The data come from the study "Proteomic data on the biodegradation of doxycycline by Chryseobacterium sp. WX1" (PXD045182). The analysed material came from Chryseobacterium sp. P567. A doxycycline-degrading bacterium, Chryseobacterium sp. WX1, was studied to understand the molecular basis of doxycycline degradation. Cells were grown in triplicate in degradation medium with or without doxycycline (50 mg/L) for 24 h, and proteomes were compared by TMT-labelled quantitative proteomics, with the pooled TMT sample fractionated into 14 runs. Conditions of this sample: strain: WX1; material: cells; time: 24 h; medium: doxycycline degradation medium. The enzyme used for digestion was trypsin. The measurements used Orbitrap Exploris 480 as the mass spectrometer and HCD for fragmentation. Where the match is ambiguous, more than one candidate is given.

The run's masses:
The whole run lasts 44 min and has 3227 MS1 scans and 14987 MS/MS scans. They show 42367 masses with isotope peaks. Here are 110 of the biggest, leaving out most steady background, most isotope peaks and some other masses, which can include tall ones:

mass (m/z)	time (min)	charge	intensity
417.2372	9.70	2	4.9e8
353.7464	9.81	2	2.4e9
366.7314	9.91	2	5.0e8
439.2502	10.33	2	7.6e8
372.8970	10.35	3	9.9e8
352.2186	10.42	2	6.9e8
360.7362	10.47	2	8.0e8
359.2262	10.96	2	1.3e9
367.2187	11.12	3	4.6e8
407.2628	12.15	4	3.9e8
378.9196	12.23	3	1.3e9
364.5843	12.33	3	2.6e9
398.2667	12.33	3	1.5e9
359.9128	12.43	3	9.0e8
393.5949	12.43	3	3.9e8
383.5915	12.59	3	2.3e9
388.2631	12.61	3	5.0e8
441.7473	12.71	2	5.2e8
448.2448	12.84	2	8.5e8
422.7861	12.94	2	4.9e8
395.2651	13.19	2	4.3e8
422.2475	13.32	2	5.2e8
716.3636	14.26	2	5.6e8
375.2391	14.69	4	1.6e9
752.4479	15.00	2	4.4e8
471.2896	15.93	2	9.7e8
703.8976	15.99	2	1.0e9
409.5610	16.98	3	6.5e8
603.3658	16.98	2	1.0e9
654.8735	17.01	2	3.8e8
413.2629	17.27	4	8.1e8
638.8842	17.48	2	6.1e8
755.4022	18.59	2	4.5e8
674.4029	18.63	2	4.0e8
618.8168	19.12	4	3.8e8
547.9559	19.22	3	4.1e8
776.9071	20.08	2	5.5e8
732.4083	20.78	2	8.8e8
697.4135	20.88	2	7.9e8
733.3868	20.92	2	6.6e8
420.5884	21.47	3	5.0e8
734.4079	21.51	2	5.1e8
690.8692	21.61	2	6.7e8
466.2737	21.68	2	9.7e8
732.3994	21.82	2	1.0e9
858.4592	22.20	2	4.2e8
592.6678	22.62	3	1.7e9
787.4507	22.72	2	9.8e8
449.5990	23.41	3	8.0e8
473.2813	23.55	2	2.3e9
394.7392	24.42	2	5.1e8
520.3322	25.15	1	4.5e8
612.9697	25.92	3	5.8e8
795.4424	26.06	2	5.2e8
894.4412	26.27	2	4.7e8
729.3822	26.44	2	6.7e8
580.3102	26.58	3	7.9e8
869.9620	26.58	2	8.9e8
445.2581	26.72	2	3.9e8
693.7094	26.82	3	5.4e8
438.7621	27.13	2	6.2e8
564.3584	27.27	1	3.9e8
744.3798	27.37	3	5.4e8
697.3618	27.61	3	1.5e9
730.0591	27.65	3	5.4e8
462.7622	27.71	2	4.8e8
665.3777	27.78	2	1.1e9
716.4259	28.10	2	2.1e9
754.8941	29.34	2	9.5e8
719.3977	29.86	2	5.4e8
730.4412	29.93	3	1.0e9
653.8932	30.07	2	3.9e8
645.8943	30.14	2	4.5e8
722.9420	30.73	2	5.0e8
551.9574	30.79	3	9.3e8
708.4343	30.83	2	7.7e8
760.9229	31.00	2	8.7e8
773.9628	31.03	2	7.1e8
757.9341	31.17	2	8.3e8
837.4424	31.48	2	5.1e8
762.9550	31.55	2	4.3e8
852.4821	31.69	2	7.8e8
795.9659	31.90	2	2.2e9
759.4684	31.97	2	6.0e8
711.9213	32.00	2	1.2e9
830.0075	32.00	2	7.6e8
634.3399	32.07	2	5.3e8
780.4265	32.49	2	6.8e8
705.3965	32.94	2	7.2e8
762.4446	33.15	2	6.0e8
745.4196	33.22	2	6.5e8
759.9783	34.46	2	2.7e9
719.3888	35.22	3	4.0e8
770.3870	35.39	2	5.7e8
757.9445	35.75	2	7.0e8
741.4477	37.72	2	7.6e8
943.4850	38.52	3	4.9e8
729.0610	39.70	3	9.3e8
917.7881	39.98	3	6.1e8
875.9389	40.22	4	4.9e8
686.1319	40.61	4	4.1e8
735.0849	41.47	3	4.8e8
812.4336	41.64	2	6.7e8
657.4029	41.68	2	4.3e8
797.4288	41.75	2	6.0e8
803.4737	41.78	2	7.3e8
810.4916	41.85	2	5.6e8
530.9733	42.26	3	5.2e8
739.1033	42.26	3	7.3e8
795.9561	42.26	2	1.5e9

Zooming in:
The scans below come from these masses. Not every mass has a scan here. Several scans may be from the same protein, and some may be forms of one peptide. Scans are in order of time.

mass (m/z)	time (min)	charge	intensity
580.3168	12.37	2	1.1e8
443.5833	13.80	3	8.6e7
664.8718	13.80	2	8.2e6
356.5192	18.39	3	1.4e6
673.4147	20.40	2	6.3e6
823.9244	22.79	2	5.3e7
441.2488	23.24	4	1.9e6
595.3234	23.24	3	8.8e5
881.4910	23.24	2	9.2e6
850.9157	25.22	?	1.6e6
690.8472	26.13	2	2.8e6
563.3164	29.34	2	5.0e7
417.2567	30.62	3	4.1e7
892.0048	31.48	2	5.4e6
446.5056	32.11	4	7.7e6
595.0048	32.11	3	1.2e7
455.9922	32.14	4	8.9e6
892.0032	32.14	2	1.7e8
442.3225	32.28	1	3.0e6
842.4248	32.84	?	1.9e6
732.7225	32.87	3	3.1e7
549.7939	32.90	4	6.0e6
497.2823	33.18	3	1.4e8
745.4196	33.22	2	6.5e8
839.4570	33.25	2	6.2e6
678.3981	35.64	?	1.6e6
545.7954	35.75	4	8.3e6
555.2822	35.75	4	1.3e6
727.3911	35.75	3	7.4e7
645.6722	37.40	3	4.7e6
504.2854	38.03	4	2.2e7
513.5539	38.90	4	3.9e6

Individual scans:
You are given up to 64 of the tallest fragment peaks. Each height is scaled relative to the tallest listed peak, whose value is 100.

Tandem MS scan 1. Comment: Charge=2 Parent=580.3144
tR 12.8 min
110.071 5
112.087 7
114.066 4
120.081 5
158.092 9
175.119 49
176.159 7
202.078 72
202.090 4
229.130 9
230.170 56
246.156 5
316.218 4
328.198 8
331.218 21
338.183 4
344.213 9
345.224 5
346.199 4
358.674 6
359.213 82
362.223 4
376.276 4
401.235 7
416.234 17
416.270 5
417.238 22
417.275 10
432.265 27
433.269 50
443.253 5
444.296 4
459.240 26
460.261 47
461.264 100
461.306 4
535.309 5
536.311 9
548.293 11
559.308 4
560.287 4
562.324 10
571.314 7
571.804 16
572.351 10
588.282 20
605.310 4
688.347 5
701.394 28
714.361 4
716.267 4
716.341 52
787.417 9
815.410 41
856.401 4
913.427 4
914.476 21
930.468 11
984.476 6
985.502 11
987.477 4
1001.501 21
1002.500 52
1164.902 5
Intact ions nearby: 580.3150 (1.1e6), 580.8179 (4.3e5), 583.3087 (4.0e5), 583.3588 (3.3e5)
Likeliest peptide: [TMT6plex]-NDEQVVAR - 99%
From: MotA/TolQ/ExbB proton channel family protein (EU348_01915, A0A411DHX4, Chryseobacterium indologenes)
Fragment matches: 175.119 y1+, 246.156 y2+, 345.224 y3+, 444.296 y4+, 572.351 y5+, 701.394 y6+, 344.213 b1+, 459.240 b2+, 588.282 b3+, 716.341 b4+, 815.410 b5+, 914.476 b6+, 158.092 y1-NH3+, 229.130 y2-NH3+, 328.198 y3-NH3+, 316.218 a1+, 560.287 a3+, 688.347 a4+, 787.417 a5+, 571.314 prec-H2O++, 571.804 prec-NH3++, 112.087 immonium R-NH3, 230.170 tag ion

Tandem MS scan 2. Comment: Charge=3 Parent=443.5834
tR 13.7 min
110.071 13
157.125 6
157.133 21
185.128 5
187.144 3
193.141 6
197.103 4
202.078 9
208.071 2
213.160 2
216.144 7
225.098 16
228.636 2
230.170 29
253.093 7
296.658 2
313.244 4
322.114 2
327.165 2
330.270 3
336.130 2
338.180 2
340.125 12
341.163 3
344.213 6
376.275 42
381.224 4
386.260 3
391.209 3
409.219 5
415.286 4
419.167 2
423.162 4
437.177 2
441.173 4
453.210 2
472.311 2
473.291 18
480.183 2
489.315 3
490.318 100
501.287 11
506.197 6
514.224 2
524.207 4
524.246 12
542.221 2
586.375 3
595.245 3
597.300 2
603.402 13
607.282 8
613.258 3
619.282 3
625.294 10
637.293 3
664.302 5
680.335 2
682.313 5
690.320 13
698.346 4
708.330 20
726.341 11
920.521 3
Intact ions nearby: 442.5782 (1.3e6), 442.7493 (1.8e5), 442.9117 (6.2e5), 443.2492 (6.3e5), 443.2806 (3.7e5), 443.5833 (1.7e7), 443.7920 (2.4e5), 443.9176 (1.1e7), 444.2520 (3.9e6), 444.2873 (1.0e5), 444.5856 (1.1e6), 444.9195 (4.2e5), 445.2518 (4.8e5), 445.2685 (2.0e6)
Likeliest peptide: ALSHDTTLNK[TMT6plex] - 99%
From: MotA/TolQ/ExbB proton channel family protein (EU348_01915, A0A411DHX4, Chryseobacterium indologenes)
Fragment matches: 376.275 y1+, 490.318 y2+, 603.402 y3+, 920.521 y6+, 185.128 b2+, 409.219 b4+, 524.246 b5+, 625.294 b6+, 726.341 b7+, 472.311 y2-H2O+, 473.291 y2-NH3+, 586.375 y3-NH3+, 344.213 y4-NH3++, 391.209 b4-H2O+, 607.282 b6-H2O+, 708.330 b7-H2O+, 157.133 a2+, 381.224 a4+, 597.300 a6+, 698.346 a7+, 197.103 internal SH-CO, 225.098 internal SH, 253.093 internal HD, 322.114 internal SHD-H2O, 338.180 internal LSH, 340.125 internal SHD, 441.173 internal SHDT, 453.210 internal LSHD, 110.071 immonium H, 230.170 tag ion

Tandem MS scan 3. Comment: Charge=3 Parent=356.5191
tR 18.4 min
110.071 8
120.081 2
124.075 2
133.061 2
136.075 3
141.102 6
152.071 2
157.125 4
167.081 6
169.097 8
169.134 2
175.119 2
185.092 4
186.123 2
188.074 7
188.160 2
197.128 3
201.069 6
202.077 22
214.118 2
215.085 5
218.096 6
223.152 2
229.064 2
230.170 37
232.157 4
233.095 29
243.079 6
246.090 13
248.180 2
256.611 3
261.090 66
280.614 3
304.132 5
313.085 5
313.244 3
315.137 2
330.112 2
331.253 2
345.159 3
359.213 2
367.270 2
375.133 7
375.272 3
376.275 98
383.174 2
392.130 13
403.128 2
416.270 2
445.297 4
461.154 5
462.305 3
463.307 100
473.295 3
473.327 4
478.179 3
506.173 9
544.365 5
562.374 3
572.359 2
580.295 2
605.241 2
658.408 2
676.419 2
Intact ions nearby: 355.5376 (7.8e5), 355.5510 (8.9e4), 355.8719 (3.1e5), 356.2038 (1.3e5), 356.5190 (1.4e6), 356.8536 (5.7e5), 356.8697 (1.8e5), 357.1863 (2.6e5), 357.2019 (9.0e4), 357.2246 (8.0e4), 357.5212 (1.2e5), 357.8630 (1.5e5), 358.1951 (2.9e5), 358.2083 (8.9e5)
Likeliest peptide: MEMNVSK[TMT6plex] - 95%
From: MotA/TolQ/ExbB proton channel family protein (EU348_01915, A0A411DHX4, Chryseobacterium indologenes)
Fragment matches: 376.275 y1+, 463.307 y2+, 232.157 y2++, 562.374 y3+, 676.419 y4+, 261.090 b2+, 392.130 b3+, 506.173 b4+, 605.241 b5+, 445.297 y2-H2O+, 223.152 y2-H2O++, 544.365 y3-H2O+, 658.408 y4-H2O+, 243.079 b2-H2O+, 233.095 a2+, 478.179 a4+, 186.123 internal NV-CO, 214.118 internal NV, 218.096 internal MN-CO, 246.090 internal MN, 345.159 internal MNV, 375.133 internal EMN, 230.170 tag ion

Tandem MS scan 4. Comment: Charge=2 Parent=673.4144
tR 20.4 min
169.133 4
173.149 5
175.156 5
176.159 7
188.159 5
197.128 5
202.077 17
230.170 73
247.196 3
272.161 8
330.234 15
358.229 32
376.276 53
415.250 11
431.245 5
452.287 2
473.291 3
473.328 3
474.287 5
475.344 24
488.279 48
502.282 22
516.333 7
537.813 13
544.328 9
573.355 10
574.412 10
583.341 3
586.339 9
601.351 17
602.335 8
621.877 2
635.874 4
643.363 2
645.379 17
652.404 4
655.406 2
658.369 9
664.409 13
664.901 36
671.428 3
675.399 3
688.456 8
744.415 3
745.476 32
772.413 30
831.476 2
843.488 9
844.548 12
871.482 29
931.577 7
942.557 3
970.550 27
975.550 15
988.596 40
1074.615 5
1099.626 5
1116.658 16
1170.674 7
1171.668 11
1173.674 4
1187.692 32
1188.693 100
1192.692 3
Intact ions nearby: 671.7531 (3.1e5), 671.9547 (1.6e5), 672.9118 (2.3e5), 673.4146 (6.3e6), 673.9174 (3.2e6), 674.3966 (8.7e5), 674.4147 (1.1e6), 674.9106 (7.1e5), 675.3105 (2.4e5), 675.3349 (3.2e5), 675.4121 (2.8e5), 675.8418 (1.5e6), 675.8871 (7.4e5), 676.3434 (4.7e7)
Likeliest peptide: [TMT6plex]-QGSVGNVVK[TMT6plex] - 99%
From: MotA/TolQ/ExbB proton channel family protein (EU348_01915, A0A411DHX4, Chryseobacterium indologenes)
Fragment matches: 376.276 y1+, 475.344 y2+, 574.412 y3+, 688.456 y4+, 745.476 y5+, 844.548 y6+, 931.577 y7+, 988.596 y8+, 358.229 b1+, 415.250 b2+, 502.282 b3+, 601.351 b4+, 658.369 b5+, 772.413 b6+, 871.482 b7+, 970.550 b8+, 671.428 y4-NH3+, 583.341 b4-H2O+, 330.234 a1+, 474.287 a3+, 573.355 a4+, 744.415 a6+, 843.488 a7+, 942.557 a8+, 664.409 prec-H2O++, 664.901 prec-NH3++, 230.170 tag ion

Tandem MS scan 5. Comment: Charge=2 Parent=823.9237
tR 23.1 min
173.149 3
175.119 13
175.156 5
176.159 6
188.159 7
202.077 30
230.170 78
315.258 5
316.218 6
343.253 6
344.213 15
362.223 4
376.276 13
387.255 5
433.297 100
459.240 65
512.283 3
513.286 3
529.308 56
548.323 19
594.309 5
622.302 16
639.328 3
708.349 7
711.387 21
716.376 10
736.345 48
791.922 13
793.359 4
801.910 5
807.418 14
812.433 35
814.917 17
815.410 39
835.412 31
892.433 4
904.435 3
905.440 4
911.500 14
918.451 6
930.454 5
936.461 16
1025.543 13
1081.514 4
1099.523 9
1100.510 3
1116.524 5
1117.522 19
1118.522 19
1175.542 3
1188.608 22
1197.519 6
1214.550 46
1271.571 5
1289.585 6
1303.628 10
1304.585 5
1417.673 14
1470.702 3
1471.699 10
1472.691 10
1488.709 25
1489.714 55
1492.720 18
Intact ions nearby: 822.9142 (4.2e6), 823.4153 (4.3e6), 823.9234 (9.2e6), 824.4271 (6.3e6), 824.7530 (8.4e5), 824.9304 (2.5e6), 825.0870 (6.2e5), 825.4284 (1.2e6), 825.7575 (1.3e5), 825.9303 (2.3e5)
Likeliest peptide: [TMT6plex]-NDYNVTYN[Deamidated]GK[TMT6plex] - 99%
From: Outer membrane lipoprotein carrier protein LolA (EG352_02330, A0A1Z3VZT5, Chryseobacterium indologenes)
Fragment matches: 376.276 y1+, 433.297 y2+, 548.323 y3+, 711.387 y4+, 812.433 y5+, 911.500 y6+, 1025.543 y7+, 1188.608 y8+, 1303.628 y9+, 344.213 b1+, 459.240 b2+, 622.302 b3+, 736.345 b4+, 835.412 b5+, 936.461 b6+, 1099.523 b7+, 1214.550 b8+, 1271.571 b9+, 918.451 b6-H2O+, 1081.514 b7-H2O+, 1197.519 b8-NH3+, 316.218 a1+, 594.309 a3+, 708.349 a4+, 807.418 a5+, 814.917 prec-H2O++, 815.410 prec-NH3++, 230.170 tag ion

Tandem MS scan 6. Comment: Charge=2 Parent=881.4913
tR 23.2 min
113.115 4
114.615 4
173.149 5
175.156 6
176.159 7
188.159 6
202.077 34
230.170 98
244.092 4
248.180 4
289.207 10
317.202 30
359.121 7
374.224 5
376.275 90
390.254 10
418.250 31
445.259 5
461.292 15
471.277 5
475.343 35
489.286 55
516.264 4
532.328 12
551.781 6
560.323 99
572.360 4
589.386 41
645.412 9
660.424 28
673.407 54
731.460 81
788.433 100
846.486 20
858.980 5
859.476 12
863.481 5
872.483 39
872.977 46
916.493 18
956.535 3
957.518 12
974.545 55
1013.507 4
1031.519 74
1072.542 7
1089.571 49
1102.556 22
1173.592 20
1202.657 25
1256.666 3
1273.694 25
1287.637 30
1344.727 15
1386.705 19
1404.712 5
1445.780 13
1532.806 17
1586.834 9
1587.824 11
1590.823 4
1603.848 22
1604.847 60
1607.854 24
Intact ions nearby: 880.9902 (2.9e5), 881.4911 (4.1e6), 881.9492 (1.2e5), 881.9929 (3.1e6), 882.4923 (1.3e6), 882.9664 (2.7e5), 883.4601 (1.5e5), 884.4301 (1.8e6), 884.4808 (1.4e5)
Likeliest peptide: [TMT6plex]-STAAIDQDAANVK[TMT6plex] - 99%
From: S9 family peptidase (EU348_13910, A0A411DPE0, Chryseobacterium indologenes)
Fragment matches: 376.275 y1+, 475.343 y2+, 589.386 y3+, 660.424 y4+, 731.460 y5+, 846.486 y6+, 974.545 y7+, 1089.571 y8+, 1202.657 y9+, 1273.694 y10+, 1344.727 y11+, 1445.780 y12+, 317.202 b1+, 418.250 b2+, 489.286 b3+, 560.323 b4+, 673.407 b5+, 788.433 b6+, 916.493 b7+, 1031.519 b8+, 1102.556 b9+, 1173.592 b10+, 1287.637 b11+, 1386.705 b12+, 572.360 y3-NH3+, 956.535 y7-H2O+, 957.518 y7-NH3+, 1072.542 y8-NH3+, 1256.666 y10-NH3+, 471.277 b3-H2O+, 1013.507 b8-H2O+, 289.207 a1+, 390.254 a2+, 461.292 a3+, 532.328 a4+, 645.412 a5+, 872.483 prec-H2O++, 872.977 prec-NH3++, 244.092 internal DQ, 359.121 internal DQD, 230.170 tag ion

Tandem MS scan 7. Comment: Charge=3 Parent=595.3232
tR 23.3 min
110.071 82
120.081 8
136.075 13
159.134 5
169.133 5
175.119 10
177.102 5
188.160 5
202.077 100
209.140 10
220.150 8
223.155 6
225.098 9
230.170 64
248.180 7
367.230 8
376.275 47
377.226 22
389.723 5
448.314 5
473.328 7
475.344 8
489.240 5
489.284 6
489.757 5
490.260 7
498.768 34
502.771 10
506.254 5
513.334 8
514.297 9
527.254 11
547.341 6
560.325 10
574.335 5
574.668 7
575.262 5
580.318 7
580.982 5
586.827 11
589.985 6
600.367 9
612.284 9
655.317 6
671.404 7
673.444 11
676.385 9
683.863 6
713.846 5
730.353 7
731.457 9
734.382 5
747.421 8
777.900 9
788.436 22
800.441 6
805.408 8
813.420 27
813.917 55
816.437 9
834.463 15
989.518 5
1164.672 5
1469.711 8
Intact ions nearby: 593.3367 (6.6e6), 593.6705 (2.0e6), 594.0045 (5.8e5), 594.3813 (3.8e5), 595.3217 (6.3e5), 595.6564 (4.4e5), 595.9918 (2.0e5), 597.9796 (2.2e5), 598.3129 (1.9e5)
Against scan 6, the neutral mass is about 21.98 Da heavier. Shared peaks include scan 6's b3+, b4+, b6+, y1+, y2+ and y5+.
Likeliest peptide: [TMT6plex]-STAAIDQDAANVK[TMT6plex] plus a sodium ion in place of a proton (+21.982 Da), site not determined - 90%
From: S9 family peptidase (EU348_13910, A0A411DPE0, Chryseobacterium indologenes)
Fragment matches: 376.275 y1+, 475.344 y2+, 731.457 y5+, 498.768 y7++, 683.863 y11++, 734.382 y12++, 489.284 b3+, 560.325 b4+, 788.436 b6+, 489.757 y7-H2O++, 490.260 y7-NH3++, 230.170 tag ion

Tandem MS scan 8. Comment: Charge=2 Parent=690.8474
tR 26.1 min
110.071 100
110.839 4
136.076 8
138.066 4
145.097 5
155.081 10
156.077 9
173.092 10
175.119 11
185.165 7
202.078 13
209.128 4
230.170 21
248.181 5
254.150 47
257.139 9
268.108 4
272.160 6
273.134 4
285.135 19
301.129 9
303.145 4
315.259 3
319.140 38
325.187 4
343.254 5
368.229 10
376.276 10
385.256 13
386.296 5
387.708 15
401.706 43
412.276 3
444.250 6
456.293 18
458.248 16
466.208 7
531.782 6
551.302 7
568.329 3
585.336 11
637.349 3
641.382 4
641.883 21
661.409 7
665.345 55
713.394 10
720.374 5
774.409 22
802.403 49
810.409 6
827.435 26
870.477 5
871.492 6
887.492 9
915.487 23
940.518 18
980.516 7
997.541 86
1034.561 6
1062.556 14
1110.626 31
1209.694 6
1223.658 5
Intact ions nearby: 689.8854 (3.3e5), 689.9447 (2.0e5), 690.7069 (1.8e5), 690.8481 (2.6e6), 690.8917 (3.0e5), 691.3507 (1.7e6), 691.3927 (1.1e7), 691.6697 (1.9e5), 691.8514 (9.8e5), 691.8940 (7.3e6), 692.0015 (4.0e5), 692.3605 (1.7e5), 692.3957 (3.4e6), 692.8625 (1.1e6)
Likeliest peptide: [TMT6plex]-TGYNHLFHY - 95%
From: S9 family peptidase (EU348_13910, A0A411DPE0, Chryseobacterium indologenes)
Fragment matches: 319.140 y2+, 466.208 y3+, 551.302 b3+, 665.345 b4+, 802.403 b5+, 401.706 b5++, 915.487 b6+, 458.248 b6++, 1062.556 b7+, 531.782 b7++, 301.129 y2-H2O+, 637.349 a4+, 774.409 a5+, 887.492 a6+, 1034.561 a7+, 110.071 immonium H, 136.076 immonium Y, 230.170 tag ion

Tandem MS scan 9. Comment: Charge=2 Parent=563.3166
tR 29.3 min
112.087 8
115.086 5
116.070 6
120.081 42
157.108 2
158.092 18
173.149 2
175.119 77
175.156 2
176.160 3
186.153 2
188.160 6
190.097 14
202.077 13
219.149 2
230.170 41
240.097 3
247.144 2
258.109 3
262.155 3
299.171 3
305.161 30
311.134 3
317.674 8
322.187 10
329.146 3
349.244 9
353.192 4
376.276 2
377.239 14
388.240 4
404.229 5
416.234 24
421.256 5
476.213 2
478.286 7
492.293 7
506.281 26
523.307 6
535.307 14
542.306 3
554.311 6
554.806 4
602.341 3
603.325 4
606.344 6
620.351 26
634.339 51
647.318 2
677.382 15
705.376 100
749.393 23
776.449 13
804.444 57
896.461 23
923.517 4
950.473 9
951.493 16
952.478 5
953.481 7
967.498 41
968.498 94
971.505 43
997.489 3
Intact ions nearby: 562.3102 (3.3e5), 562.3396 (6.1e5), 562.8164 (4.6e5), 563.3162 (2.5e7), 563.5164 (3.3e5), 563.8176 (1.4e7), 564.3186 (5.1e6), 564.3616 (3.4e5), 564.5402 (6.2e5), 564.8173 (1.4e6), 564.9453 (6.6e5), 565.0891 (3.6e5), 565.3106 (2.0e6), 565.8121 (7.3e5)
Likeliest peptide: [TMT6plex]-FEQAVFR - 90%
From: S9 family peptidase (EU348_13910, A0A411DPE0, Chryseobacterium indologenes)
Fragment matches: 175.119 y1+, 322.187 y2+, 421.256 y3+, 492.293 y4+, 620.351 y5+, 749.393 y6+, 377.239 b1+, 506.281 b2+, 634.339 b3+, 705.376 b4+, 804.444 b5+, 157.108 y1-H2O+, 158.092 y1-NH3+, 305.161 y2-NH3+, 404.229 y3-NH3+, 603.325 y5-NH3+, 349.244 a1+, 478.286 a2+, 606.344 a3+, 677.382 a4+, 776.449 a5+, 554.311 prec-H2O++, 554.806 prec-NH3++, 219.149 internal VF-CO, 240.097 internal EQ-H2O, 247.144 internal VF, 258.109 internal EQ, 299.171 internal QAV, 311.134 internal EQA-H2O, 329.146 internal EQA, 112.087 immonium R-NH3, 120.081 immonium F, 230.170 tag ion

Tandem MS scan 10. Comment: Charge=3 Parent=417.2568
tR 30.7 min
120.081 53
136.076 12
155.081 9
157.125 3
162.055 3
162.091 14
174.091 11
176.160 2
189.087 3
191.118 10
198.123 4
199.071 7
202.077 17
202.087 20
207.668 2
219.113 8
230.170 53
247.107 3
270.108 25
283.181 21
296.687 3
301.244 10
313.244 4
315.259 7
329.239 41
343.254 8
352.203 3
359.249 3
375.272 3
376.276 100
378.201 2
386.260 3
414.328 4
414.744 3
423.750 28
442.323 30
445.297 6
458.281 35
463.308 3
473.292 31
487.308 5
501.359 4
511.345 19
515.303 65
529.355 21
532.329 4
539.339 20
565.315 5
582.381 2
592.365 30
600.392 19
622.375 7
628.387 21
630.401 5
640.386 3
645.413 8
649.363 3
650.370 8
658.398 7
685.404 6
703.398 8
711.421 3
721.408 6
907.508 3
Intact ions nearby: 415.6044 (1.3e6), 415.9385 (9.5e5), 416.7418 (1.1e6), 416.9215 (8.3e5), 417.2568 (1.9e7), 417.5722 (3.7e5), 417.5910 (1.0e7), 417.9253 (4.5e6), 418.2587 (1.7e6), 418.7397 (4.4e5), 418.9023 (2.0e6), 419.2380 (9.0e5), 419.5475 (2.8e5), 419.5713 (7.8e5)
Likeliest peptide: [TMT6plex]-IDGLT[Dehydrated]YK[TMT6plex] - 90%
From: MotA/TolQ/ExbB proton channel family protein (EU348_01915, A0A411DHX4, Chryseobacterium indologenes)
Fragment matches: 376.276 y1+, 539.339 y2+, 622.375 y3+, 907.508 y6+, 343.254 b1+, 458.281 b2+, 515.303 b3+, 628.387 b4+, 711.421 b5+, 359.249 y1-NH3+, 315.259 a1+, 487.308 a3+, 600.392 a4+, 136.076 immonium Y, 230.170 tag ion

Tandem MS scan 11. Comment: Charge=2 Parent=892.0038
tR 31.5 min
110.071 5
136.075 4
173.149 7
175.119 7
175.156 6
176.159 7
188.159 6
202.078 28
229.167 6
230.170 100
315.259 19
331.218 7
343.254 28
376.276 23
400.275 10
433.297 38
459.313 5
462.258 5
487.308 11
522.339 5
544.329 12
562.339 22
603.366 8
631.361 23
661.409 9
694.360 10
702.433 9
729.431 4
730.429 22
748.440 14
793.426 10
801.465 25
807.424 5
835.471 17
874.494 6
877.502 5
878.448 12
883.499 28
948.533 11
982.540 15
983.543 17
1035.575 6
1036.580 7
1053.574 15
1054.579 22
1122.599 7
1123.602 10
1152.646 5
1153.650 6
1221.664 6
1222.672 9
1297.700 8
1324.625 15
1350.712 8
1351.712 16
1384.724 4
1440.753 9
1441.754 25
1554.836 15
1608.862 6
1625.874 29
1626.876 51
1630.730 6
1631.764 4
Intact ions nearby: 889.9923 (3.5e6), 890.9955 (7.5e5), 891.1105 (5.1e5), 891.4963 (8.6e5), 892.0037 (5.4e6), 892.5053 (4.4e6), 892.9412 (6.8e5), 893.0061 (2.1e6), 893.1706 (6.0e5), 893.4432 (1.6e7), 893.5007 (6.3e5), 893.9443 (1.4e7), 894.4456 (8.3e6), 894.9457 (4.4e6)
Likeliest peptide: [TMT6plex]-LGSGSVAFSSVEGK[TMT6plex] - 99%
From: MotA/TolQ/ExbB proton channel family protein (EU348_01915, A0A411DHX4, Chryseobacterium indologenes)
Fragment matches: 376.276 y1+, 433.297 y2+, 562.339 y3+, 661.409 y4+, 748.440 y5+, 835.471 y6+, 982.540 y7+, 1053.574 y8+, 1152.646 y9+, 1440.753 y13+, 343.254 b1+, 400.275 b2+, 487.308 b3+, 544.329 b4+, 631.361 b5+, 730.429 b6+, 801.465 b7+, 948.533 b8+, 1035.575 b9+, 1122.599 b10+, 1221.664 b11+, 1350.712 b12+, 315.259 a1+, 459.313 a3+, 603.366 a5+, 702.433 a6+, 230.170 tag ion, 983.543 y7+ 13C, 1036.580 b9+ 13C, 1153.650 y9+ 13C, 1222.672 b11+ 13C

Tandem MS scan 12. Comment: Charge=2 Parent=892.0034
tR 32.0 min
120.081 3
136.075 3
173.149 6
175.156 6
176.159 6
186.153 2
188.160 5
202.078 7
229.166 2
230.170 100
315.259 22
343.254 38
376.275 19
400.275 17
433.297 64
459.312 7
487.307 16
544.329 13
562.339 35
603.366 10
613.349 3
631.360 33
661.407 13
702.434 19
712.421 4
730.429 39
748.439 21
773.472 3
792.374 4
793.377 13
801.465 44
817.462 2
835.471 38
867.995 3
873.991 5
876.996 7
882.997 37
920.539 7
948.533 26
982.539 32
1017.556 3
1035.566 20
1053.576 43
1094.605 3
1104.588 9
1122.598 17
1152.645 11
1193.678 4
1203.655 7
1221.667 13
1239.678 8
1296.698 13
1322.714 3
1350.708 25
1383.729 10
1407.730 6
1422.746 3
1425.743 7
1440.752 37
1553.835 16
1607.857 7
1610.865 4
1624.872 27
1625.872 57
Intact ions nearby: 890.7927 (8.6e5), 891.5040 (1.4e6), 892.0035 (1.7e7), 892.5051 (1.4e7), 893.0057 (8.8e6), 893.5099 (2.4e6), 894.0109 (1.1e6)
The same precursor as scan 11. The peaks in common include that scan's y3+, y4+, y5+, y6+, y7+, y8+, y9+ and y13+.
Likeliest peptide: [TMT6plex]-LGSGSVAFSSVEGK[TMT6plex] - 99%
From: MotA/TolQ/ExbB proton channel family protein (EU348_01915, A0A411DHX4, Chryseobacterium indologenes)
Fragment matches: 376.275 y1+, 433.297 y2+, 562.339 y3+, 661.407 y4+, 748.439 y5+, 835.471 y6+, 982.539 y7+, 1053.576 y8+, 1152.645 y9+, 1239.678 y10+, 1296.698 y11+, 1383.729 y12+, 1440.752 y13+, 343.254 b1+, 400.275 b2+, 487.307 b3+, 544.329 b4+, 631.360 b5+, 730.429 b6+, 801.465 b7+, 948.533 b8+, 1035.566 b9+, 1122.598 b10+, 1221.667 b11+, 1350.708 b12+, 1407.730 b13+, 817.462 y6-H2O+, 1422.746 y13-H2O+, 613.349 b5-H2O+, 712.421 b6-H2O+, 1017.556 b9-H2O+, 1104.588 b10-H2O+, 1203.655 b11-H2O+, 315.259 a1+, 459.312 a3+, 603.366 a5+, 702.434 a6+, 773.472 a7+, 920.539 a8+, 1094.605 a10+, 1193.678 a11+, 1322.714 a12+, 882.997 prec-H2O++, 120.081 immonium F, 230.170 tag ion

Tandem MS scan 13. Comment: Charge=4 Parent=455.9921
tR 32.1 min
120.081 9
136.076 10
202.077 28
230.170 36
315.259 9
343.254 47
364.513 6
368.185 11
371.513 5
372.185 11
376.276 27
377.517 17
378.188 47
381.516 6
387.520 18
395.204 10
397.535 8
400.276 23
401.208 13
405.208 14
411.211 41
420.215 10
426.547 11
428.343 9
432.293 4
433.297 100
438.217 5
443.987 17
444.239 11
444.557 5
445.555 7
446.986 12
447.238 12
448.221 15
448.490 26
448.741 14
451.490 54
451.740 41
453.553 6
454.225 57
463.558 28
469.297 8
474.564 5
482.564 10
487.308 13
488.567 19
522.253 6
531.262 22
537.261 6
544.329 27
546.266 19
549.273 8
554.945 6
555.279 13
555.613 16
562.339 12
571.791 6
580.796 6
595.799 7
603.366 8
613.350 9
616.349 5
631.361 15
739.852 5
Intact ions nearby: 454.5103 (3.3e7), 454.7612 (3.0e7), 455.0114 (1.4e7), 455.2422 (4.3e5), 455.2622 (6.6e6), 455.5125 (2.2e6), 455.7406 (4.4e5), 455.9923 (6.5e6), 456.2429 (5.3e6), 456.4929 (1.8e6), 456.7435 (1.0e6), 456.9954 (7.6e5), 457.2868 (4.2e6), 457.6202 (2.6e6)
Relative to scan 11, this peptide measures about 37.95 Da heavier. Recurring here: scan 11's b1+, b2+, b3+, b4+, b5+, y1+ and y2+.
Likeliest peptide: [TMT6plex]-LGSGSVAFSSVEGK[TMT6plex] + a calcium ion in place of two protons (+37.947 Da) (site open) - 90%
From: MotA/TolQ/ExbB proton channel family protein (EU348_01915, A0A411DHX4, Chryseobacterium indologenes)
Fragment matches: 376.276 y1+, 433.297 y2+, 546.266 y8++, 595.799 y9++, 739.852 y13++, 343.254 b1+, 400.276 b2+, 487.308 b3+, 544.329 b4+, 631.361 b5+, 537.261 y8-H2O++, 469.297 b3-H2O+, 613.350 b5-H2O+, 315.259 a1+, 603.366 a5+, 451.490 prec-H2O++++, 451.740 prec-NH3++++, 120.081 immonium F, 230.170 tag ion

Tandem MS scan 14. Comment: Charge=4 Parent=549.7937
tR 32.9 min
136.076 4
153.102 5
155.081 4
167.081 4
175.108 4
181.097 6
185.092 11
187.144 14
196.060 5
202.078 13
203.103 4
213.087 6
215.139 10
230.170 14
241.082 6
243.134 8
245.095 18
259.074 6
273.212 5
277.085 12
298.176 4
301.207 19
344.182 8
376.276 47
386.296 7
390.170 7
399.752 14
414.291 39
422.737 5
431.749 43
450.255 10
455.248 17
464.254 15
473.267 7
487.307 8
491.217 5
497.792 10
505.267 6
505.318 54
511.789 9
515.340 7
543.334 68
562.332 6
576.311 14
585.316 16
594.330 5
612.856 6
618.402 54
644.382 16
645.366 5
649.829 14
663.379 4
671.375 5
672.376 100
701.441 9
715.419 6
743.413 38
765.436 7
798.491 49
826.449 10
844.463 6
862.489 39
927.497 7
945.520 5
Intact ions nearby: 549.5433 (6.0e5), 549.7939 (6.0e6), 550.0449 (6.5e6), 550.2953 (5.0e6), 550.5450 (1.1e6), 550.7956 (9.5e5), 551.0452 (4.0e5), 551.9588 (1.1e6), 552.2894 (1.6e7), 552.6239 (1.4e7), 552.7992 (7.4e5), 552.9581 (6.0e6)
Likeliest peptide: [TMT6plex]-AIEEATTLEM[Oxidation]PM[Oxidation]LEK[TMT6plex] - 99%
From: MotA/TolQ/ExbB proton channel family protein (EU348_01915, A0A411DHX4, Chryseobacterium indologenes)
Fragment matches: 376.276 y1+, 505.318 y2+, 618.402 y3+, 765.436 y4+, 862.489 y5+, 431.749 y5++, 505.267 y6++, 301.207 b1+, 414.291 b2+, 543.334 b3+, 672.376 b4+, 743.413 b5+, 844.463 b6+, 487.307 y2-H2O+, 701.441 y4-CH4SO+, 798.491 y5-CH4SO+, 399.752 y5-CH4SO++, 473.267 y6-CH4SO++, 826.449 b6-H2O+, 927.497 b7-H2O+, 273.212 a1+, 386.296 a2+, 515.340 a3+, 644.382 a4+, 715.419 a5+, 175.108 internal TT-CO, 185.092 internal TT-H2O, 187.144 internal TL-CO, 203.103 internal TT, 215.139 internal TL, 243.134 internal IE, 245.095 internal M[Oxidation]P, 259.074 internal EM[Oxidation]-H2O, 277.085 internal EM[Oxidation], 344.182 internal TLE, 390.170 internal LEM[Oxidation], 491.217 internal TLEM[Oxidation], 230.170 tag ion

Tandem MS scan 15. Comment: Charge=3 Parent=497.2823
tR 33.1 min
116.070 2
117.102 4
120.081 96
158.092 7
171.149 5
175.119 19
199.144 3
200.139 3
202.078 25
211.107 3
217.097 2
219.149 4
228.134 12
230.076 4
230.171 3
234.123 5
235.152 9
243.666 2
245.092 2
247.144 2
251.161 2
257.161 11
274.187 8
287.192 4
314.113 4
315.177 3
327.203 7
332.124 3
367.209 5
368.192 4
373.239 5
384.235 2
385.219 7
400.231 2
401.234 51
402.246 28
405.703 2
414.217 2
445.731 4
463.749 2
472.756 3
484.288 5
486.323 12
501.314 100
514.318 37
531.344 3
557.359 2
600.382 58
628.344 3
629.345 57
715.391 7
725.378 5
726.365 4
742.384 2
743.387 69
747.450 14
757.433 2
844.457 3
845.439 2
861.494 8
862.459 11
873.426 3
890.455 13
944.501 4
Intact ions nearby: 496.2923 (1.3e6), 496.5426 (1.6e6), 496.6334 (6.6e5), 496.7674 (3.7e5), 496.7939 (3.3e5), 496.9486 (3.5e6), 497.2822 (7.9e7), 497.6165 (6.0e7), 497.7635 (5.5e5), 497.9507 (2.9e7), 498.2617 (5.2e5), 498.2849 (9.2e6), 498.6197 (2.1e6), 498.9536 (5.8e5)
Likeliest peptide: [TMT6plex]-GNLDNFVVQVR - 99%
From: MotA/TolQ/ExbB proton channel family protein (EU348_01915, A0A411DHX4, Chryseobacterium indologenes)
Fragment matches: 175.119 y1+, 274.187 y2+, 402.246 y3+, 501.314 y4+, 251.161 y4++, 600.382 y5+, 747.450 y6+, 861.494 y7+, 287.192 b1+, 401.234 b2+, 514.318 b3+, 629.345 b4+, 743.387 b5+, 890.455 b6+, 158.092 y1-NH3+, 257.161 y2-NH3+, 384.235 y3-H2O+, 385.219 y3-NH3+, 484.288 y4-NH3+, 725.378 b5-H2O+, 726.365 b5-NH3+, 873.426 b6-NH3+, 373.239 a2+, 486.323 a3+, 715.391 a5+, 862.459 a6+, 171.149 internal VV-CO, 199.144 internal VV, 200.139 internal NL-CO, 219.149 internal FV-CO, 228.134 internal NL, 230.076 internal DN, 247.144 internal FV, 327.203 internal VVQ, 120.081 immonium F, 230.171 tag ion

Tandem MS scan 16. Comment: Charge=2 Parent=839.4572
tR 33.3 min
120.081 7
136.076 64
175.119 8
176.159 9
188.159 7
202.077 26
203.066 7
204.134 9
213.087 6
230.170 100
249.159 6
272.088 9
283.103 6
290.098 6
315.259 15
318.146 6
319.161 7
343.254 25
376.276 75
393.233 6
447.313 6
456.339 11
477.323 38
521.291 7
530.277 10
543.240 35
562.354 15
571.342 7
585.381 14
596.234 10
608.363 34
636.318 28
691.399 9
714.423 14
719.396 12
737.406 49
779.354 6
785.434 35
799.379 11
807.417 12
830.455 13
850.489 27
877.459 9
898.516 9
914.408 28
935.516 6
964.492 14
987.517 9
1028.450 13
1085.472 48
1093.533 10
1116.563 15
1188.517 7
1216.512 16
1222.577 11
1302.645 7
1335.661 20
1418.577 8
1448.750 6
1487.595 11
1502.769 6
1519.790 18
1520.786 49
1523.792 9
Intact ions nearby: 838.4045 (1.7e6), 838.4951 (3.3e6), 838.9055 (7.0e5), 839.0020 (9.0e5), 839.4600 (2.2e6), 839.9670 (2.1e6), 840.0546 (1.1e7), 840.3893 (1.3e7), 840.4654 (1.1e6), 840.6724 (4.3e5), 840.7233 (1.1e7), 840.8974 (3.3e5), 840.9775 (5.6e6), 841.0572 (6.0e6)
Likeliest peptide: [TMT6plex]-ILEESGEEWK[TMT6plex] - 99%
From: Peptide deformylase (def, A0A4U8VP97, Chryseobacterium indologenes)
Fragment matches: 376.276 y1+, 562.354 y2+, 691.399 y3+, 877.459 y5+, 964.492 y6+, 1093.533 y7+, 1222.577 y8+, 1335.661 y9+, 343.254 b1+, 456.339 b2+, 585.381 b3+, 714.423 b4+, 987.517 b7+, 1116.563 b8+, 1302.645 b9+, 315.259 a1+, 830.455 prec-H2O++, 230.170 tag ion
Probably mixed in: [TMT6plex]-YQDYDNGMSDSYIEMTK[TMT6plex], 3+, precursor 840.06. Ions: 477.323 y2+, 521.291 b2+, 608.363 y3+, 636.318 b3+, 737.406 y4+, 799.379 b4+, 850.489 y5+, 914.408 b5+, 1028.450 b6+, 1085.472 b7+, 1216.512 b8+, 1418.577 b10+

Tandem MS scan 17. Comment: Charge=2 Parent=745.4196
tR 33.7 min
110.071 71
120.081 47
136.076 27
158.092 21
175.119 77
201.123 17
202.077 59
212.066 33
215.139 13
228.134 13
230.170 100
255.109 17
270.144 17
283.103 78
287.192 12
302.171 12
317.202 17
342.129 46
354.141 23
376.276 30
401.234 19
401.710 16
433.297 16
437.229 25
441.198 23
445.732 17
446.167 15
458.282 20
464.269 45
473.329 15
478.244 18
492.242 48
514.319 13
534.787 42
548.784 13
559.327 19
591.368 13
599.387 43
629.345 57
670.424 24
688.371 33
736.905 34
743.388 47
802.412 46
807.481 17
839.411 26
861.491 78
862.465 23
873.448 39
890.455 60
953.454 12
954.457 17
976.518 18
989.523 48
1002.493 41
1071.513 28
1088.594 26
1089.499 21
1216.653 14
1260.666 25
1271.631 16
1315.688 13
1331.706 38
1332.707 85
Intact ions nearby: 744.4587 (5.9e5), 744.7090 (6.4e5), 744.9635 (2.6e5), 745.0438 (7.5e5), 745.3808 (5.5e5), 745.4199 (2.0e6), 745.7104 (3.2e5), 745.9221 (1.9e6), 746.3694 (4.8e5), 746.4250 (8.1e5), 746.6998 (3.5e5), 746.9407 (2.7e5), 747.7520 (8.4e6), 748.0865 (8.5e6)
Same neutral mass as scan 15, at another charge. Shared peaks include that scan's b1+, b2+, b3+, b4+, b5+, b6+, y1+ and y7+.
Likeliest peptide: [TMT6plex]-GNLDNFVVQVR - 99%
From: MotA/TolQ/ExbB proton channel family protein (EU348_01915, A0A411DHX4, Chryseobacterium indologenes)
Fragment matches: 175.119 y1+, 861.491 y7+, 976.518 y8+, 287.192 b1+, 401.234 b2+, 514.319 b3+, 629.345 b4+, 743.388 b5+, 890.455 b6+, 989.523 b7+, 1088.594 b8+, 1216.653 b9+, 158.092 y1-NH3+, 862.465 a6+, 736.905 prec-NH3++, 120.081 immonium F, 230.170 tag ion

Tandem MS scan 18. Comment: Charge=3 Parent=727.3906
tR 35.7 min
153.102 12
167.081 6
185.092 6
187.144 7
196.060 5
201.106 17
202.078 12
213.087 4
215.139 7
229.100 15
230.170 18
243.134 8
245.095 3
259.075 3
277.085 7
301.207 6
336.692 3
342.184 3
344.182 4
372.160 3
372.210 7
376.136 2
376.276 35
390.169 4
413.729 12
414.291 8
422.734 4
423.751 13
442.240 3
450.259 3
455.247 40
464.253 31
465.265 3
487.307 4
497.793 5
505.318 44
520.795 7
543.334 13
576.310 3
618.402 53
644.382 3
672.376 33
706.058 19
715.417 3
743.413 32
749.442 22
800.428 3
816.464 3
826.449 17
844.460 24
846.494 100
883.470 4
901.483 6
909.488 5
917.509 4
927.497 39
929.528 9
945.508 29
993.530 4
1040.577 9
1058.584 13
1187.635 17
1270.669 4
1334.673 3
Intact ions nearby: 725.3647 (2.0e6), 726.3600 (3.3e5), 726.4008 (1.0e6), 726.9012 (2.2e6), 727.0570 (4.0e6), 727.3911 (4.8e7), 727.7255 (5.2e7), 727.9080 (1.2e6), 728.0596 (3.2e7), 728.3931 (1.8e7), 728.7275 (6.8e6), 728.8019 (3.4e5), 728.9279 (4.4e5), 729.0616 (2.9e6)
Against scan 14, this peptide measures about 16.00 Da lighter. Shared peaks include scan 14's b2+, b3+, b4+, b5+, b6+, y1+, y2+ and y3+. Moved by the same mass, divided by the ion's charge: scan 14's y4+ to 749.442, y5+ to 846.494, y5++ to 423.751.
Likeliest peptide: [TMT6plex]-AIEEATTLEM[Oxidation]PMLEK[TMT6plex] - 99%
From: MotA/TolQ/ExbB proton channel family protein (EU348_01915, A0A411DHX4, Chryseobacterium indologenes)
Fragment matches: 376.276 y1+, 505.318 y2+, 618.402 y3+, 749.442 y4+, 846.494 y5+, 423.751 y5++, 993.530 y6+, 301.207 b1+, 414.291 b2+, 543.334 b3+, 672.376 b4+, 743.413 b5+, 844.460 b6+, 945.508 b7+, 1058.584 b8+, 1187.635 b9+, 1334.673 b10+, 487.307 y2-H2O+, 929.528 y6-CH4SO+, 826.449 b6-H2O+, 927.497 b7-H2O+, 1040.577 b8-H2O+, 1270.669 b10-CH4SO+, 644.382 a4+, 715.417 a5+, 816.464 a6+, 917.509 a7+, 706.058 prec-CH4SO+++, 187.144 internal TL-CO, 201.106 internal PM-CO, 215.139 internal TL, 229.100 internal PM, 243.134 internal IE, 245.095 internal M[Oxidation]P, 259.075 internal EM[Oxidation]-H2O, 277.085 internal EM[Oxidation], 342.184 internal PML, 344.182 internal TLE, 372.160 internal LEM[Oxidation]-H2O, 376.136 internal M[Oxidation]PM, 390.169 internal LEM[Oxidation], 230.170 tag ion

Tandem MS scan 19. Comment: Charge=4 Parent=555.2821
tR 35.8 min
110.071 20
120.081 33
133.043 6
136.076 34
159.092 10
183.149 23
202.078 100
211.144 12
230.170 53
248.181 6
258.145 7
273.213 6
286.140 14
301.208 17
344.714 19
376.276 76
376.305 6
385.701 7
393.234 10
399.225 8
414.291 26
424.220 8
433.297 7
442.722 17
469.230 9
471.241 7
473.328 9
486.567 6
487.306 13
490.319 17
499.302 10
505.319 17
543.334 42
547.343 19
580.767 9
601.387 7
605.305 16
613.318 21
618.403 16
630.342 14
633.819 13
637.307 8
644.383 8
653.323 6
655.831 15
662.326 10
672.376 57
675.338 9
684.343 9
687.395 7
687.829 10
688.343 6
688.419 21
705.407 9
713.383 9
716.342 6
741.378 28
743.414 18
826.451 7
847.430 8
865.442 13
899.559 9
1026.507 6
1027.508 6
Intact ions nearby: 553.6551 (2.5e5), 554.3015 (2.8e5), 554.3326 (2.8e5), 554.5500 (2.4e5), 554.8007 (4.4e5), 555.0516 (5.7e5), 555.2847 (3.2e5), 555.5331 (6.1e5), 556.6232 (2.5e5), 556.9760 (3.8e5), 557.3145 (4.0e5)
Likeliest peptide: [TMT6plex]-AIEEATTLEM[Oxidation]PMLEK[TMT6plex] and a calcium ion in place of two protons (+37.947 Da), position not fixed by the fragments - 45%; else [TMT6plex]-AIEEATTLEMPM[Oxidation]LEK[TMT6plex] and a calcium ion in place of two protons (+37.947 Da), position not fixed by the fragments - 45%
From: MotA/TolQ/ExbB proton channel family protein (EU348_01915, A0A411DHX4, Chryseobacterium indologenes)
Fragment matches (top candidate): 376.276 y1+, 505.319 y2+, 618.403 y3+, 580.767 y7++, 637.307 y8++, 687.829 y9++, 301.208 b1+, 414.291 b2+, 543.334 b3+, 672.376 b4+, 743.414 b5+, 487.306 y2-H2O+, 605.305 y8-CH4SO++, 655.831 y9-CH4SO++, 826.451 b6-H2O+, 273.213 a1+, 644.383 a4+, 230.170 tag ion

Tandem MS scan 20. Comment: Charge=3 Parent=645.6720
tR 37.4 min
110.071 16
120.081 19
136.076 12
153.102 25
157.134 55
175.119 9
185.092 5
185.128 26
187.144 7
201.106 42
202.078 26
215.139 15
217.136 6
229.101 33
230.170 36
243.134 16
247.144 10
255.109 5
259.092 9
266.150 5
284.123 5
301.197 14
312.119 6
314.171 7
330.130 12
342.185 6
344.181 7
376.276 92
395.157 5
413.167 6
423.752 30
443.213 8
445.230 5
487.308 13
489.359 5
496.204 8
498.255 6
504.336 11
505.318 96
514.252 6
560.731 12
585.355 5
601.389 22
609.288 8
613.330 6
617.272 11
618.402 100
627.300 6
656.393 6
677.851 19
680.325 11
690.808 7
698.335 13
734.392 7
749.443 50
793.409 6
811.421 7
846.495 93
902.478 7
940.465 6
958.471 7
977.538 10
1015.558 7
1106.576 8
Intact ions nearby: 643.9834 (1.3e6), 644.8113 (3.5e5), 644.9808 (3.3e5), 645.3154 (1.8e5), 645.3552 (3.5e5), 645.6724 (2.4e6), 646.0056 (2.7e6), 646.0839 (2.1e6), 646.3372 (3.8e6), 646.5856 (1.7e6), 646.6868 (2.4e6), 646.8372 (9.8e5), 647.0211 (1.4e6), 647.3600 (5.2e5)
Against scan 18, this peptide measures about 245.16 Da lighter. Shared peaks include scan 18's y1+, y2+, y3+, y4+, y5+ and y5++.
Likeliest peptide: AIEEATTLEMPMLEK[TMT6plex] - 99%
From: MotA/TolQ/ExbB proton channel family protein (EU348_01915, A0A411DHX4, Chryseobacterium indologenes)
Fragment matches: 376.276 y1+, 505.318 y2+, 618.402 y3+, 749.443 y4+, 846.495 y5+, 423.752 y5++, 977.538 y6+, 1106.576 y7+, 811.421 y12++, 185.128 b2+, 314.171 b3+, 443.213 b4+, 514.252 b5+, 958.471 b9+, 487.308 y2-H2O+, 698.335 b7-H2O+, 940.465 b9-H2O+, 157.134 a2+, 187.144 internal TL-CO, 201.106 internal MP-CO, 215.139 internal TL, 229.101 internal MP, 243.134 internal IE, 259.092 internal EE, 312.119 internal EEA-H2O, 330.130 internal EEA, 342.185 internal PML, 344.181 internal TLE, 445.230 internal TTLE, 230.170 tag ion

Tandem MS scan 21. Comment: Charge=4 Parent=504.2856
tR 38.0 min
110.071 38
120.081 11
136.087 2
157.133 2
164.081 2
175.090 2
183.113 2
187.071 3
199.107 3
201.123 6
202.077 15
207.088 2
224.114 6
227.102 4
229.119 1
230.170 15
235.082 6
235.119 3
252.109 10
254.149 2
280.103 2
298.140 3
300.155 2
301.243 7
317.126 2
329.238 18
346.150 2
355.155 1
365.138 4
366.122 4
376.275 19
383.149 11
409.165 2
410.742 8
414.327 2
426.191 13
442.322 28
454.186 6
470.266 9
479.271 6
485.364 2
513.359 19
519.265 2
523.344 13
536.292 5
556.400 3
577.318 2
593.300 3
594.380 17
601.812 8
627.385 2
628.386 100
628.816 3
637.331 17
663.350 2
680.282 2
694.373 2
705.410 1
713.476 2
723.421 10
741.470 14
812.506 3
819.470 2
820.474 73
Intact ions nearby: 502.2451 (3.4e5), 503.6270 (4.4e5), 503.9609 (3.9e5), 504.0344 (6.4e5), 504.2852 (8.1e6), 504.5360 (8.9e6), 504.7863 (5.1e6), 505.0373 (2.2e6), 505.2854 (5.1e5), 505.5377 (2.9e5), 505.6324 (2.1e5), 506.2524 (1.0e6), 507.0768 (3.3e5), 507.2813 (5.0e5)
Likeliest peptide: [TMT6plex]-VLADLAMNHPEAFK[TMT6plex] - 99%
From: Large ribosomal subunit protein bL20 (rplT, A0A1Z3W0L1, Chryseobacterium indologenes)
Fragment matches: 376.275 y1+, 523.344 y2+, 594.380 y3+, 723.421 y4+, 820.474 y5+, 410.742 y5++, 479.271 y6++, 536.292 y7++, 601.812 y8++, 637.331 y9++, 329.238 b1+, 442.322 b2+, 513.359 b3+, 628.386 b4+, 741.470 b5+, 812.506 b6+, 705.410 y4-H2O+, 470.266 y6-H2O++, 593.300 y8-NH3++, 628.816 y9-NH3++, 301.243 a1+, 414.327 a2+, 485.364 a3+, 713.476 a5+, 187.071 internal AD, 199.107 internal PE-CO, 201.123 internal DL-CO, 224.114 internal NH-CO, 227.102 internal PE, 229.119 internal DL, 235.119 internal HP, 252.109 internal NH, 298.140 internal PEA, 300.155 internal LAD, 317.126 internal AMN, 383.149 internal MNH, 454.186 internal AMNH, 110.071 immonium H, 120.081 immonium F, 230.170 tag ion

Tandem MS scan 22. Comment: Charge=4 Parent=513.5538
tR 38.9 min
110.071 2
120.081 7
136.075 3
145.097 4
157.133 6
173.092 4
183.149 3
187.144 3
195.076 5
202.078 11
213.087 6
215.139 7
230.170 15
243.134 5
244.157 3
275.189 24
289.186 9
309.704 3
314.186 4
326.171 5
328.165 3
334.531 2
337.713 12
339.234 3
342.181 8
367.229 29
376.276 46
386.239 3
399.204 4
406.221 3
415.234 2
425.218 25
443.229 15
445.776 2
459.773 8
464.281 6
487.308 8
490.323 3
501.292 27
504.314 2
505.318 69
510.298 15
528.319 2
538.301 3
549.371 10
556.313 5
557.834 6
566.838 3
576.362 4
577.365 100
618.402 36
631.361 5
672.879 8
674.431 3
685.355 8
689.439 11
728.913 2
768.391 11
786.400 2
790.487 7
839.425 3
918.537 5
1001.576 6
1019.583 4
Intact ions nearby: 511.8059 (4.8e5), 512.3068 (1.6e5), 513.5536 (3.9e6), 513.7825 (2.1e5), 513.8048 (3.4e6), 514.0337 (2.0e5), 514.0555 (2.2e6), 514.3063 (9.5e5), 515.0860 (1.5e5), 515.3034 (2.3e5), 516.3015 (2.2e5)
Likeliest peptide: [TMT6plex]-HPLPPFTLETALEK[TMT6plex] - 99%
From: Nuclear transport factor 2 family protein (EU348_14720, A0A411DPW7, Chryseobacterium indologenes)
Fragment matches: 376.276 y1+, 505.318 y2+, 618.402 y3+, 309.704 y3++, 689.439 y4+, 790.487 y5+, 367.229 b1+, 464.281 b2+, 577.365 b3+, 289.186 b3++, 337.713 b4++, 386.239 b5++, 918.537 b6+, 459.773 b6++, 1019.583 b7+, 510.298 b7++, 566.838 b8++, 631.361 b9++, 487.308 y2-H2O+, 244.157 y2-H2O++, 728.913 y11-H2O++, 1001.576 b7-H2O+, 501.292 b7-H2O++, 557.834 b8-H2O++, 672.879 b10-H2O++, 339.234 a1+, 549.371 a3+, 145.097 internal TA-CO, 173.092 internal TA, 187.144 internal TL-CO, 215.139 internal TL, 243.134 internal LE, 342.181 internal PPF, 443.229 internal PPFT, 556.313 internal PPFTL, 685.355 internal PPFTLE, 110.071 immonium H, 120.081 immonium F, 230.170 tag ion

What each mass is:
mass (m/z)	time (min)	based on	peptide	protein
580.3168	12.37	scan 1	[TMT6plex]-NDEQVVAR	MotA/TolQ/ExbB proton channel family protein (A0A411DHX4)
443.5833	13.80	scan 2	ALSHDTTLNK[TMT6plex]	MotA/TolQ/ExbB proton channel family protein (A0A411DHX4)
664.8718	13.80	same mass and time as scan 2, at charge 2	ALSHDTTLNK[TMT6plex]	MotA/TolQ/ExbB proton channel family protein (A0A411DHX4)
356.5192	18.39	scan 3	MEMNVSK[TMT6plex]	MotA/TolQ/ExbB proton channel family protein (A0A411DHX4)
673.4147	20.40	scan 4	[TMT6plex]-QGSVGNVVK[TMT6plex]	MotA/TolQ/ExbB proton channel family protein (A0A411DHX4)
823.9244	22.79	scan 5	[TMT6plex]-NDYNVTYN[Deamidated]GK[TMT6plex]	Outer membrane lipoprotein carrier protein LolA (A0A1Z3VZT5)
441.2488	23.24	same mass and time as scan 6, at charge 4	[TMT6plex]-STAAIDQDAANVK[TMT6plex]	S9 family peptidase (A0A411DPE0)
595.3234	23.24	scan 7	[TMT6plex]-STAAIDQDAANVK[TMT6plex] + a sodium ion in place of a proton (+21.982 Da) (site open)	S9 family peptidase (A0A411DPE0)
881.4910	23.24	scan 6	[TMT6plex]-STAAIDQDAANVK[TMT6plex]	S9 family peptidase (A0A411DPE0)
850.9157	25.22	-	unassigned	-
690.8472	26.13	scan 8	[TMT6plex]-TGYNHLFHY	S9 family peptidase (A0A411DPE0)
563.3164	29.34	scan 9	[TMT6plex]-FEQAVFR	S9 family peptidase (A0A411DPE0)
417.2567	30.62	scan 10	[TMT6plex]-IDGLT[Dehydrated]YK[TMT6plex]	MotA/TolQ/ExbB proton channel family protein (A0A411DHX4)
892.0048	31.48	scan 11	[TMT6plex]-LGSGSVAFSSVEGK[TMT6plex]	MotA/TolQ/ExbB proton channel family protein (A0A411DHX4)
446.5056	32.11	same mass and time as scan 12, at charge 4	[TMT6plex]-LGSGSVAFSSVEGK[TMT6plex]	MotA/TolQ/ExbB proton channel family protein (A0A411DHX4)
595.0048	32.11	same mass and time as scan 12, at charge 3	[TMT6plex]-LGSGSVAFSSVEGK[TMT6plex]	MotA/TolQ/ExbB proton channel family protein (A0A411DHX4)
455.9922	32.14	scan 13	[TMT6plex]-LGSGSVAFSSVEGK[TMT6plex], carrying a calcium ion in place of two protons (+37.947 Da) at an undetermined site	MotA/TolQ/ExbB proton channel family protein (A0A411DHX4)
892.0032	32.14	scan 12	[TMT6plex]-LGSGSVAFSSVEGK[TMT6plex]	MotA/TolQ/ExbB proton channel family protein (A0A411DHX4)
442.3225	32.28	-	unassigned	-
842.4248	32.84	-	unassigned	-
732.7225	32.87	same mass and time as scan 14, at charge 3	[TMT6plex]-AIEEATTLEM[Oxidation]PM[Oxidation]LEK[TMT6plex]	MotA/TolQ/ExbB proton channel family protein (A0A411DHX4)
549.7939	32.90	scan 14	[TMT6plex]-AIEEATTLEM[Oxidation]PM[Oxidation]LEK[TMT6plex]	MotA/TolQ/ExbB proton channel family protein (A0A411DHX4)
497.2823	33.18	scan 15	[TMT6plex]-GNLDNFVVQVR	MotA/TolQ/ExbB proton channel family protein (A0A411DHX4)
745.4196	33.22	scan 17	[TMT6plex]-GNLDNFVVQVR	MotA/TolQ/ExbB proton channel family protein (A0A411DHX4)
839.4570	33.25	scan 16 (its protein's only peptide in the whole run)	[TMT6plex]-ILEESGEEWK[TMT6plex]	def (rests on one peptide)
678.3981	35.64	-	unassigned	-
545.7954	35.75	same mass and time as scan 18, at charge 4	[TMT6plex]-AIEEATTLEM[Oxidation]PMLEK[TMT6plex]	MotA/TolQ/ExbB proton channel family protein (A0A411DHX4)
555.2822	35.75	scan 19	[TMT6plex]-AIEEATTLEM[Oxidation]PMLEK[TMT6plex] and a calcium ion in place of two protons (+37.947 Da), position not fixed by the fragments (site uncertain)	MotA/TolQ/ExbB proton channel family protein (A0A411DHX4)
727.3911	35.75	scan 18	[TMT6plex]-AIEEATTLEM[Oxidation]PMLEK[TMT6plex]	MotA/TolQ/ExbB proton channel family protein (A0A411DHX4)
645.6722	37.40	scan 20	AIEEATTLEMPMLEK[TMT6plex]	MotA/TolQ/ExbB proton channel family protein (A0A411DHX4)
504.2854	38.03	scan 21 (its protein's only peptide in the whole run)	[TMT6plex]-VLADLAMNHPEAFK[TMT6plex]	rplT (rests on one peptide)
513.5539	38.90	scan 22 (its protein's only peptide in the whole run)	[TMT6plex]-HPLPPFTLETALEK[TMT6plex]	Nuclear transport factor 2 family protein (A0A411DPW7) (rests on one peptide)

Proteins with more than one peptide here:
- Scans 1, 2, 3, 4, 10, 11, 12, 13, 14, 15, 17, 18, 19 and 20: 8 peptides of MotA/TolQ/ExbB proton channel family protein (EU348_01915, A0A411DHX4, Chryseobacterium indologenes). These scans cover residues 1-15, 53-66, 112-122, 141-149, 157-166, 176-190 and 265-271 of its 287 residues.
- Scans 6, 7, 8 and 9: 3 peptides of S9 family peptidase (EU348_13910, A0A411DPE0, Chryseobacterium indologenes). These scans cover residues 126-138, 336-344 and 541-547 of its 712 residues.